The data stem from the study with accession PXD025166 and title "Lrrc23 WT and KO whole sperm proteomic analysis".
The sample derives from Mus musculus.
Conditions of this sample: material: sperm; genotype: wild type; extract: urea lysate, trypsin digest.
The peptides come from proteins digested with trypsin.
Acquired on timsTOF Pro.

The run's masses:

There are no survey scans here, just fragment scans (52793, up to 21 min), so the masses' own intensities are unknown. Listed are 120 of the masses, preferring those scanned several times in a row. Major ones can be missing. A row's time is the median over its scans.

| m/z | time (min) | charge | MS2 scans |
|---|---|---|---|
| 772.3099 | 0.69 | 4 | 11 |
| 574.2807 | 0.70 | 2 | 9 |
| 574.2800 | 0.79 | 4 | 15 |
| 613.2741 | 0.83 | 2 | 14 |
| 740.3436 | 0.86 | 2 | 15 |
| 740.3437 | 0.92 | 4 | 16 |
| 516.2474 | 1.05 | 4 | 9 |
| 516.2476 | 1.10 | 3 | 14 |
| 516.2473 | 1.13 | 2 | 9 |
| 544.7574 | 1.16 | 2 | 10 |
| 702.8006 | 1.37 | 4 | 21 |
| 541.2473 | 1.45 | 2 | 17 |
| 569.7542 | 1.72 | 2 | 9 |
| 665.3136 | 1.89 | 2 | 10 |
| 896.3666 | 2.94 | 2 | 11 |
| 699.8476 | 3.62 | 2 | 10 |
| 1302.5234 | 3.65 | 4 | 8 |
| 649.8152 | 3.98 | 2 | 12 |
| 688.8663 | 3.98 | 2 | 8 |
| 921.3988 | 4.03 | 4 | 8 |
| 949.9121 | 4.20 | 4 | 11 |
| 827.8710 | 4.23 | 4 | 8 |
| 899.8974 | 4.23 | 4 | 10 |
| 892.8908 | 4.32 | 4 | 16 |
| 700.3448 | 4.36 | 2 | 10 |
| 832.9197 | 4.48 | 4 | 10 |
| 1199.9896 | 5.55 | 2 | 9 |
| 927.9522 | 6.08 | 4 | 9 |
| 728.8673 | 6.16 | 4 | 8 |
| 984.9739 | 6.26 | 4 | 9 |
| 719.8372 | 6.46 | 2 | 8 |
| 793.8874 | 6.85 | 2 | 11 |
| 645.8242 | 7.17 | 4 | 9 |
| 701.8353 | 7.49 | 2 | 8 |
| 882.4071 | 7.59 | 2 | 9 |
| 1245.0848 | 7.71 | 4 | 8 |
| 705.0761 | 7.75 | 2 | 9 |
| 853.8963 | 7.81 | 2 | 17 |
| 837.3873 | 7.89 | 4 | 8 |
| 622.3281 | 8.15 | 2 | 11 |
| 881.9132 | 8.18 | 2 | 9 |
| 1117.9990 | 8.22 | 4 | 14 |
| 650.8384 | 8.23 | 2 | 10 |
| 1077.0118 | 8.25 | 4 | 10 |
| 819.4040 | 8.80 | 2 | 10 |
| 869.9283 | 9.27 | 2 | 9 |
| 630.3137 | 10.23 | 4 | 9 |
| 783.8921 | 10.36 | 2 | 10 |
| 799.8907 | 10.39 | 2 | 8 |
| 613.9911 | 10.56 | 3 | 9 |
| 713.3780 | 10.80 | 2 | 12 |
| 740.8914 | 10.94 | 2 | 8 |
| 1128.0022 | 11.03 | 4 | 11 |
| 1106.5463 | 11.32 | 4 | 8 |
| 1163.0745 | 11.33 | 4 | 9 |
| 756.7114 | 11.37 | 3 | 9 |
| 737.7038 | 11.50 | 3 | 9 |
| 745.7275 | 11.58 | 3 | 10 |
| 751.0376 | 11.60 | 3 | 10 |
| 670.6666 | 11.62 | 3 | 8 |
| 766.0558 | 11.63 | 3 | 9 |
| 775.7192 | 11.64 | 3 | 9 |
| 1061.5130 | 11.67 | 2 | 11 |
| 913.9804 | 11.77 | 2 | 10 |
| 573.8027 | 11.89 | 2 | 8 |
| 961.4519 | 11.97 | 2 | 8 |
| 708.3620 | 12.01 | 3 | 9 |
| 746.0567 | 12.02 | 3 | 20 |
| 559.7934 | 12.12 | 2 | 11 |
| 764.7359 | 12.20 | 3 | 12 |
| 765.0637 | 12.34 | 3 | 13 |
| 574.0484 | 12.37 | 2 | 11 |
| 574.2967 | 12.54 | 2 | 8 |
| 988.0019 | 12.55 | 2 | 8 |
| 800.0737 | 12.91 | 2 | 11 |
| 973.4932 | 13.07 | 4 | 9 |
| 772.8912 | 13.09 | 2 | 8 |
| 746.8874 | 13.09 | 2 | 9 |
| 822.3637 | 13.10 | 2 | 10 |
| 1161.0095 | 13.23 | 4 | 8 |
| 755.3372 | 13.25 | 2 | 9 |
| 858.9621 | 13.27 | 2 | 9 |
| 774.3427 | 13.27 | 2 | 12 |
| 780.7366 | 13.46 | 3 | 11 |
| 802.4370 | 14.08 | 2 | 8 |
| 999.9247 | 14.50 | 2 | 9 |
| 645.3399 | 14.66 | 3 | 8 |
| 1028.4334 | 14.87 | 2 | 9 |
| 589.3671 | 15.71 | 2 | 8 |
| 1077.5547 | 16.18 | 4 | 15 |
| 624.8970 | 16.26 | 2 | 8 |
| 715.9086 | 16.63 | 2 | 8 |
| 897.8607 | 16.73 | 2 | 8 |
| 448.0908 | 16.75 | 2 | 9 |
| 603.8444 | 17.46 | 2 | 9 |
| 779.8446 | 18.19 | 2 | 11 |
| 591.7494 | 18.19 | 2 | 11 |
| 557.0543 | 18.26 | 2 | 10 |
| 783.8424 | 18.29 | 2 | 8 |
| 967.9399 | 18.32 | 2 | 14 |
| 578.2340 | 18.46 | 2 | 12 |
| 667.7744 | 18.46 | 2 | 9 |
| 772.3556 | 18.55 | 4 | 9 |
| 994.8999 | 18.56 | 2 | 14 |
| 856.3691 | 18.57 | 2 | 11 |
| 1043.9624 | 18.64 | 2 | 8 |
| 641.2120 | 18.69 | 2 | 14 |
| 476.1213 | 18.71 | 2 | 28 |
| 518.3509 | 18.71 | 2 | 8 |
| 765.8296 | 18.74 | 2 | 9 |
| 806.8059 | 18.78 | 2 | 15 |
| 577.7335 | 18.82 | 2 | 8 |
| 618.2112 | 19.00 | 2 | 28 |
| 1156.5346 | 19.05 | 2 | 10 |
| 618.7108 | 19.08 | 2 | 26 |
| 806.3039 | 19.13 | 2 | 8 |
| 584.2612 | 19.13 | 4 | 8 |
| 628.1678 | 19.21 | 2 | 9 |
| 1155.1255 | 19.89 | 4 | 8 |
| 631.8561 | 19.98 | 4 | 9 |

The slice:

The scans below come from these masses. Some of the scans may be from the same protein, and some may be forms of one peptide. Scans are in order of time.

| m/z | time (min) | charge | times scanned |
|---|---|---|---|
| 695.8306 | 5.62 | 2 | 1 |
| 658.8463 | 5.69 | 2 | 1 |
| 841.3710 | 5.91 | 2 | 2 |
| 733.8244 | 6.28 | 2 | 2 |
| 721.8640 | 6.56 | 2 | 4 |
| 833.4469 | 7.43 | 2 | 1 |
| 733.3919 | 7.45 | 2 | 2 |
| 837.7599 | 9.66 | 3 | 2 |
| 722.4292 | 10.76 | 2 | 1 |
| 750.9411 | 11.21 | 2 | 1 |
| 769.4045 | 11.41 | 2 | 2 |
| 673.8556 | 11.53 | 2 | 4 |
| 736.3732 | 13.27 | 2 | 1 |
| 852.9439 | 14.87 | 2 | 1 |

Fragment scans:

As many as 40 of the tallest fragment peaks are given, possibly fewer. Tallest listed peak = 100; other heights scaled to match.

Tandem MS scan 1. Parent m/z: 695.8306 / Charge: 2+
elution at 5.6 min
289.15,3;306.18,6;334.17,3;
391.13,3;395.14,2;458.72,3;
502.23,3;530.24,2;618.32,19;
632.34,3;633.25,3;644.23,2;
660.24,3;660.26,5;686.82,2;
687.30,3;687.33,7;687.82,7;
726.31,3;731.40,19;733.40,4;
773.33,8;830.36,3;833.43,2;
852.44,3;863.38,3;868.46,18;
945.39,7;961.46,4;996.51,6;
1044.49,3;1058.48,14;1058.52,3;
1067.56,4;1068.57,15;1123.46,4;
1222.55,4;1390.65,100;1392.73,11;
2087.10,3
Peak assignments:
618.32  y6+
731.40  y7+
868.46  y8+
996.51  y9+
1067.56  y10+
395.14  b3+
660.26  b5+
773.33  b6+
1044.49  b9+
1390.65  parent+
Match: C(cam)YAQHIASIDGR
Estimated confidence: very strong
Source protein: Mitochondrial carrier homolog 2 (Mtch2, Q791V5)

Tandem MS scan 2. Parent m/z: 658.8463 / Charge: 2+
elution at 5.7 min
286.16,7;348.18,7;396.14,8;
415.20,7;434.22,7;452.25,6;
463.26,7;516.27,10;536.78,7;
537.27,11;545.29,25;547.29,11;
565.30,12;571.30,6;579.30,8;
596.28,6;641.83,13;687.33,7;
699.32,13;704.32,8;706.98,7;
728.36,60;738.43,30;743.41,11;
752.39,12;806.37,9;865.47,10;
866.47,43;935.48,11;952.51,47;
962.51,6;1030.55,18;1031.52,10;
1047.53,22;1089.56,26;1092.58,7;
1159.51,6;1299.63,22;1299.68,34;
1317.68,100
Peak assignments:
752.39  y6+
865.47  y7+
952.51  y8+
1089.56  y9+
545.29  y9++
565.30  b5+
728.36  b6+
286.16  y5-H2O++
935.48  y8-NH3+
434.22  b4-H2O+
547.29  b5-H2O+
Match: NIHSLYLQSNK
Estimated confidence: very strong
Source protein: Leucine-rich repeat-containing protein 46 (Lrrc46, Q9DAP0)

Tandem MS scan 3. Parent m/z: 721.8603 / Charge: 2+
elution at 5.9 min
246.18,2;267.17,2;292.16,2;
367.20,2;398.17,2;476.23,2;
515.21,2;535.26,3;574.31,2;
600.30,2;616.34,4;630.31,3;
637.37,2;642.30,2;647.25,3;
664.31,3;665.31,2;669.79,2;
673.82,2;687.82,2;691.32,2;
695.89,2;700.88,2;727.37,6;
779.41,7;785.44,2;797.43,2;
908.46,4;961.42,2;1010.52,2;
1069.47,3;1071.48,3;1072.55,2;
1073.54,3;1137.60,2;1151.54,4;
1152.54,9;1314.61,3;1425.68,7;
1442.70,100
Peak assignments:
246.18  y2+
616.34  y5+
779.41  y6+
908.46  y7+
1151.54  y9+
1314.61  y10+
292.16  b2+
535.26  b4+
664.31  b5+
1069.47  b8+
1442.70  parent+
Match: KYGWEYNQQVK
Estimated confidence: very strong
Source protein: Thioredoxin reductase 3 (Txnrd3, Q99MD6)

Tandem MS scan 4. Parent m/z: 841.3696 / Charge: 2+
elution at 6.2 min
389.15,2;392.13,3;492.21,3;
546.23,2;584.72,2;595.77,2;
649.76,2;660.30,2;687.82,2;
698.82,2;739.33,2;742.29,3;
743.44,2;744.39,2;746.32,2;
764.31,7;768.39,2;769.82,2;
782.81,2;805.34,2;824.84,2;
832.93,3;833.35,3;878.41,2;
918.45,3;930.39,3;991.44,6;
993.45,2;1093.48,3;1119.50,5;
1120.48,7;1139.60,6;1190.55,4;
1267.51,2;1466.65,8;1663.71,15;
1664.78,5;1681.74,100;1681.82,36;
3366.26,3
Peak assignments:
764.31  y5+
991.44  y7+
1119.50  y8+
1190.55  y9+
595.77  y9++
660.30  y10++
1466.65  y11+
492.21  b4+
805.34  b7+
746.32  y5-H2O+
546.23  b5-NH3+
1681.74  parent+
Match: SQFEAQNIC(cam)YEHR
Estimated confidence: very strong
Source protein: isocitrate dehydrogenase (NADP(+)) (Idh1, Q0QER9)

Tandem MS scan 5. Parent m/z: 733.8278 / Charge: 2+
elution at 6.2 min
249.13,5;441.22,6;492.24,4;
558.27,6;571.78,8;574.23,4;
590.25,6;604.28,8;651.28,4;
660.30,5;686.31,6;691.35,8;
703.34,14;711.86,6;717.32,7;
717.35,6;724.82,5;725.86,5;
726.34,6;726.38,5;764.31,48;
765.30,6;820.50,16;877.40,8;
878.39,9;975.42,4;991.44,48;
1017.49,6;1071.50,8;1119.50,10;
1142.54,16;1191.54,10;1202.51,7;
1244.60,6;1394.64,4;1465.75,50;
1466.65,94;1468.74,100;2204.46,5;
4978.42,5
Compared with scan 4, this peptide measures about 215.08 Da lighter. Recurring here: that scan's y5+, y7+, y8+ and y10++. Shifted by that mass: scan 4's b7+ to 590.25 (b5+ here).
Peak assignments:
441.22  y3+
604.28  y4+
764.31  y5+
877.40  y6+
991.44  y7+
1119.50  y8+
660.30  y10++
590.25  b5+
703.34  b6+
651.28  y10-H2O++
686.31  b6-NH3+
249.13  a2+
724.82  parent-H2O++
1466.65  parent+
Match: FEAQNIC(cam)YEHR
Estimated confidence: very strong
Source protein: isocitrate dehydrogenase (NADP(+)) (Idh1, Q0QER9)

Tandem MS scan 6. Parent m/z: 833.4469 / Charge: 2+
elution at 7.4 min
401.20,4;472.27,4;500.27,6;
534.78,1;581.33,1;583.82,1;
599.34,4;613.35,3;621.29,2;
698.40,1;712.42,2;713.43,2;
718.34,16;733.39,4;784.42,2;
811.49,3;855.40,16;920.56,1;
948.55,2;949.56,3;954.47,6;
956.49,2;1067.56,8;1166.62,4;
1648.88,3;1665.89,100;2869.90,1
Peak assignments:
621.29  y7+
718.34  y8+
855.40  y9+
954.47  y10+
1067.56  y11+
1166.62  y12+
583.82  y12++
733.39  y15++
401.20  b4+
500.27  b5+
599.34  b6+
712.42  b7+
811.49  b8+
948.55  b9+
581.33  b6-H2O+
472.27  a5+
1665.89  parent+
949.56  b9+ 13C
Match: VTAEVVLVHPGGGSTSR
Estimated confidence: very strong
Source protein: Dolichyl-diphosphooligosaccharide--protein glycosyltransferase subunit 1 (Rpn1, Q91YQ5)

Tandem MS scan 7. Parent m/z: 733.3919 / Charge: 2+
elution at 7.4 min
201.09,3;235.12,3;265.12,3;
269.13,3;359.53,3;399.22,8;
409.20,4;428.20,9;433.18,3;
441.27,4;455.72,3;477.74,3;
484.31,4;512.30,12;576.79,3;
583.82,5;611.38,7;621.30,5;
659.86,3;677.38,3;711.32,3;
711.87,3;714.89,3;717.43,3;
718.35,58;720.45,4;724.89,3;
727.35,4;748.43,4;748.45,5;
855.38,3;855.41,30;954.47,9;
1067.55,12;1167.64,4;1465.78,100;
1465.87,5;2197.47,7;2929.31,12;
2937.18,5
Compared with scan 6, the neutral mass is about 200.11 Da lighter. Recurring here: scan 6's y7+, y8+, y9+, y10+, y11+ and y12++. Moved by the same mass: scan 6's b4+ to 201.09 (b2+ here), b6+ to 399.22 (b4+ here), b7+ to 512.30 (b5+ here), b8+ to 611.38 (b6+ here), b9+ to 748.43 (b7+ here).
Peak assignments:
621.30  y7+
718.35  y8+
855.41  y9+
428.20  y9++
954.47  y10+
477.74  y10++
1067.55  y11+
583.82  y12++
201.09  b2+
399.22  b4+
512.30  b5+
611.38  b6+
748.43  b7+
484.31  a5+
724.89  parent-NH3++
1465.78  parent+
235.12  int(HP)
Match: AEVVLVHPGGGSTSR
Estimated confidence: very strong
Source protein: Dolichyl-diphosphooligosaccharide--protein glycosyltransferase subunit 1 (Rpn1, Q91YQ5)

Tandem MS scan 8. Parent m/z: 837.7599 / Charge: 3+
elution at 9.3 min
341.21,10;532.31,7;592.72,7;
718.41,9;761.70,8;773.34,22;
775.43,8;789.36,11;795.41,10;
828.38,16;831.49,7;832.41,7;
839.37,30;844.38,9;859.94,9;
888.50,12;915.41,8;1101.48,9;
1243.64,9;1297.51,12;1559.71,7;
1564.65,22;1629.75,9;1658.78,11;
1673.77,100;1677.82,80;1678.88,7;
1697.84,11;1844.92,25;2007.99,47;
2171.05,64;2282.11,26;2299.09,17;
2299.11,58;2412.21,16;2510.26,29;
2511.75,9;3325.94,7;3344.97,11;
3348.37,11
Peak assignments: none made
Match: none found

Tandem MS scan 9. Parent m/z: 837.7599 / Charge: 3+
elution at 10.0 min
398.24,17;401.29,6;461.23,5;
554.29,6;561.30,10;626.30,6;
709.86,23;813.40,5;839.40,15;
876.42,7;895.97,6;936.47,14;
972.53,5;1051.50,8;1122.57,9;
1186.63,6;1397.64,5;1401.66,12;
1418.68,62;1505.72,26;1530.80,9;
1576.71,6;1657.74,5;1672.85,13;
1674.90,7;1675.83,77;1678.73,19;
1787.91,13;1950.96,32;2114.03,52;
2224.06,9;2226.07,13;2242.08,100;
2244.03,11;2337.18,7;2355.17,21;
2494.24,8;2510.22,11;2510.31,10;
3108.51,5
Peak assignments:
1186.63  y11+
1530.80  y14+
1787.91  y16+
1950.96  y17+
2114.03  y18+
2242.08  y19+
2355.17  y20+
398.24  b3+
561.30  b4+
2224.06  y19-H2O+
Match: (cam)-VLQYYQESEKPEELGSVTVQK
Estimated confidence: very weak
Source protein: Mitochondrial carrier homolog 2 (Mtch2, Q791V5), if the peptide is right

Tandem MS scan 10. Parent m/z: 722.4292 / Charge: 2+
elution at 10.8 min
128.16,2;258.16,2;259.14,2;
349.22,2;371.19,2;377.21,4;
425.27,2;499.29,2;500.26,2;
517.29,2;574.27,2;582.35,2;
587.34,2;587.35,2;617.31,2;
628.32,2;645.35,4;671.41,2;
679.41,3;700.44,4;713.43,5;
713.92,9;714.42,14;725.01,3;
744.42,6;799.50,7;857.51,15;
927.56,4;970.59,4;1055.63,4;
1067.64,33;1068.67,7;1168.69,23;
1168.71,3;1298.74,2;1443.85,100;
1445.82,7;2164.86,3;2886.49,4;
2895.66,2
Peak assignments:
517.29  y4+
645.35  y5+
744.42  y6+
857.51  y7+
970.59  y8+
1067.64  y9+
1168.69  y10+
377.21  b3+
587.35  b5+
700.44  b6+
799.50  b7+
927.56  b8+
1055.63  b9+
1168.71  b10+
499.29  y4-H2O+
628.32  y5-NH3+
1298.74  y11-NH3+
258.16  b2-H2O+
259.14  b2-NH3+
349.22  a3+
713.43  parent-H2O++
713.92  parent-NH3++
1443.85  parent+
371.19  int(QLE)
679.41  int(PILVQQ)
714.42  parent-NH3++ 13C
Match: KFTPILVQQLEK
Estimated confidence: very strong
Source protein: Thioredoxin reductase 3 (Txnrd3, Q99MD6)

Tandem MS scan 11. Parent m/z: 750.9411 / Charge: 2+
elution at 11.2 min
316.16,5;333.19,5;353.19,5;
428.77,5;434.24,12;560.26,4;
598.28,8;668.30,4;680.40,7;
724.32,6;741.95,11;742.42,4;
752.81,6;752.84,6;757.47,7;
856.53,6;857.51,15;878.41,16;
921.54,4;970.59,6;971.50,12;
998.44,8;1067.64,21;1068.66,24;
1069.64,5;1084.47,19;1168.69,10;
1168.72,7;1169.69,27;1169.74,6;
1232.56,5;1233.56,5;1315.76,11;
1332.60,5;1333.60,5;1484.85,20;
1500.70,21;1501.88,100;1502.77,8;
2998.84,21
Relative to scan 10, this peptide measures about 57.02 Da heavier. Recurring here: scan 10's y7+, y8+, y9+ and y10+. Moved by the same mass: scan 10's b3+ to 434.24, b6+ to 757.47, b7+ to 856.53.
Peak assignments:
857.51  y7+
970.59  y8+
1067.64  y9+
1168.69  y10+
1315.76  y11+
333.19  b2+
434.24  b3+
757.47  b6+
856.53  b7+
428.77  b7++
316.16  b2-NH3+
741.95  parent-H2O++
742.42  parent-NH3++
Match: (cam)-KFTPILVQQLEK
Estimated confidence: moderate
Could also be: K(cam)FTPILVQQLEK, very weak
Source protein: Thioredoxin reductase 3 (Txnrd3, Q99MD6)

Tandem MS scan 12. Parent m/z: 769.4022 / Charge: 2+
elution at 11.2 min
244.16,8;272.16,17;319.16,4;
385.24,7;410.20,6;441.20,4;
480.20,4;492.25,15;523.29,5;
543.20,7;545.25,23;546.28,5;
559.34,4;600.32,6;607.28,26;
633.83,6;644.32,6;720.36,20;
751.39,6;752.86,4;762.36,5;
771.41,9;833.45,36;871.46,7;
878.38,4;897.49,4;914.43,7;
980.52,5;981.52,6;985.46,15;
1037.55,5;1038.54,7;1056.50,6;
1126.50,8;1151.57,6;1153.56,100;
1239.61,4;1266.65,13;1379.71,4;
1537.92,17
Peak assignments:
600.32  y4+
914.43  y7+
985.46  y8+
1056.50  y9+
1153.56  y10+
1266.65  y11+
633.83  y11++
1379.71  y12+
272.16  b2+
385.24  b3+
1037.55  b10+
244.16  a2+
Match: (cam)-TILPAAAQDVYYR
Estimated confidence: moderate
Source protein: Dolichyl-diphosphooligosaccharide--protein glycosyltransferase subunit 1 (Rpn1, Q91YQ5), if the peptide is right

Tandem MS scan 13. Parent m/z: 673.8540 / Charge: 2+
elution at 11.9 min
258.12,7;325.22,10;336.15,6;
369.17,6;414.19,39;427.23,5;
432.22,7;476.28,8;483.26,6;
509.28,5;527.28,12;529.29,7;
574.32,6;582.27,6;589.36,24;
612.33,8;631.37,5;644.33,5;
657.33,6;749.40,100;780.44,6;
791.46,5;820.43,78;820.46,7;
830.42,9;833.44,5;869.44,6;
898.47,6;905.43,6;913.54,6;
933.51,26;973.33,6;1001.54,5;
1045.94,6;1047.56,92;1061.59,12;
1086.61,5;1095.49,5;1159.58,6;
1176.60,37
Peak assignments:
476.28  y4+
589.36  y5+
749.40  y6+
820.43  y7+
933.51  y8+
1047.56  y9+
1176.60  y10+
414.19  b3+
527.28  b4+
1159.58  y10-NH3+
509.28  b4-H2O+
Match: (cam)-IENLAC(cam)ITSLR
Estimated confidence: strong
Source protein: Leucine-rich repeat-containing protein 46 (Lrrc46, Q9DAP0)

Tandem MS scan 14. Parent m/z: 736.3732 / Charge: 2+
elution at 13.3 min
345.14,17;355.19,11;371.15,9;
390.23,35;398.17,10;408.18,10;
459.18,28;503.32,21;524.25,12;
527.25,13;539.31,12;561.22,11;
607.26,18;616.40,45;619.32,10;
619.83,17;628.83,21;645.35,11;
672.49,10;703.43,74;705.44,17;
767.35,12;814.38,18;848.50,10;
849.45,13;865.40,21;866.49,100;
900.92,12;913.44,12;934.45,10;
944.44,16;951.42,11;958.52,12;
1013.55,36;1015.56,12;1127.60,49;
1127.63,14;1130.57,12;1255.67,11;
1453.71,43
Peak assignments:
390.23  y4+
503.32  y5+
616.40  y6+
703.43  y7+
866.49  y8+
1013.55  y9+
1127.60  y10+
1255.67  y11+
345.14  b3+
459.18  b4+
848.50  y8-H2O+
849.45  y8-NH3+
619.32  y11-H2O++
619.83  y11-NH3++
951.42  b8-H2O+
398.17  int(FYS)
Match: TDQNFYSLLGVSK
Estimated confidence: very strong
Source protein: DnaJ homolog subfamily C member 10 (Dnajc10, Q9DC23)

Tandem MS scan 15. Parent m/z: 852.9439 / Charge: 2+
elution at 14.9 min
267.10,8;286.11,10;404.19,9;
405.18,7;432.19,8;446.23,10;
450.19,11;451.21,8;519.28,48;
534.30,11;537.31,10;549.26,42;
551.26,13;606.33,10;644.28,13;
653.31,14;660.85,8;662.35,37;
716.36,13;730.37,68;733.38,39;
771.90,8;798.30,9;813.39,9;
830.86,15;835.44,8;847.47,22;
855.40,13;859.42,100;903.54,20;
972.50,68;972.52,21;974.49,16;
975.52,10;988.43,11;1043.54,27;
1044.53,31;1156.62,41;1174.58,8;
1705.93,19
Peak assignments:
730.37  y6+
859.42  y7+
972.50  y8+
1043.54  y9+
1156.62  y10+
450.19  b4+
549.26  b5+
662.35  b6+
733.38  b7+
975.52  b9+
432.19  b4-H2O+
Match: (cam)-ASSFVLALEPELESR
Estimated confidence: very weak
Source protein: Dolichyl-diphosphooligosaccharide--protein glycosyltransferase subunit 1 (Rpn1, Q91YQ5), if the peptide is right

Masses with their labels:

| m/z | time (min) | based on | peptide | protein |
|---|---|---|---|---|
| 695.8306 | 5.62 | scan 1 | C(cam)YAQHIASIDGR | Mtch2 |
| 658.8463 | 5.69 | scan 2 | NIHSLYLQSNK | Lrrc46 |
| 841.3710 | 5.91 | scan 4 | SQFEAQNIC(cam)YEHR | Idh1 |
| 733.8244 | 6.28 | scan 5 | FEAQNIC(cam)YEHR | Idh1 |
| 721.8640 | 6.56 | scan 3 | KYGWEYNQQVK | Txnrd3 |
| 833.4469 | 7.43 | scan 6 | VTAEVVLVHPGGGSTSR | Rpn1 |
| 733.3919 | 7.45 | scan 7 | AEVVLVHPGGGSTSR | Rpn1 |
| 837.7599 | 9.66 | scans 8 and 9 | (cam)-VLQYYQESEKPEELGSVTVQK (only a guess) | Mtch2, if the peptide is right |
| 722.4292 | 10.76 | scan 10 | KFTPILVQQLEK | Txnrd3 |
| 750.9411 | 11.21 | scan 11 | (cam)-KFTPILVQQLEK (site uncertain) | Txnrd3 |
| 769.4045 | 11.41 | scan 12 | (cam)-TILPAAAQDVYYR (uncertain) | Rpn1, if the peptide is right |
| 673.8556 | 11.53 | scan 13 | (cam)-IENLAC(cam)ITSLR | Lrrc46 |
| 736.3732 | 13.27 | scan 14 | TDQNFYSLLGVSK | Dnajc10 |
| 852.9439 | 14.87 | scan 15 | (cam)-ASSFVLALEPELESR (only a guess) | Rpn1, if the peptide is right |

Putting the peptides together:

- Scans 2 and 13: 2 peptides of Leucine-rich repeat-containing protein 46 (Lrrc46, Q9DAP0). These scans cover residues 71-81 and 85-95 of its 323 residues.
- Scans 3, 10 and 11: 2 peptides of Thioredoxin reductase 3 (Txnrd3, Q99MD6). These scans cover residues 238-248 and 403-414 of its 652 residues.
- Scans 4 and 5: 2 peptides of isocitrate dehydrogenase (NADP(+)) (Idh1, Q0QER9). These scans cover residues 210-222 of its 378 residues.
- Scans 6 and 7: 2 peptides of Dolichyl-diphosphooligosaccharide--protein glycosyltransferase subunit 1 (Rpn1, Q91YQ5). These scans cover residues 50-66 of its 608 residues. Scans 12 and 15 may belong here too.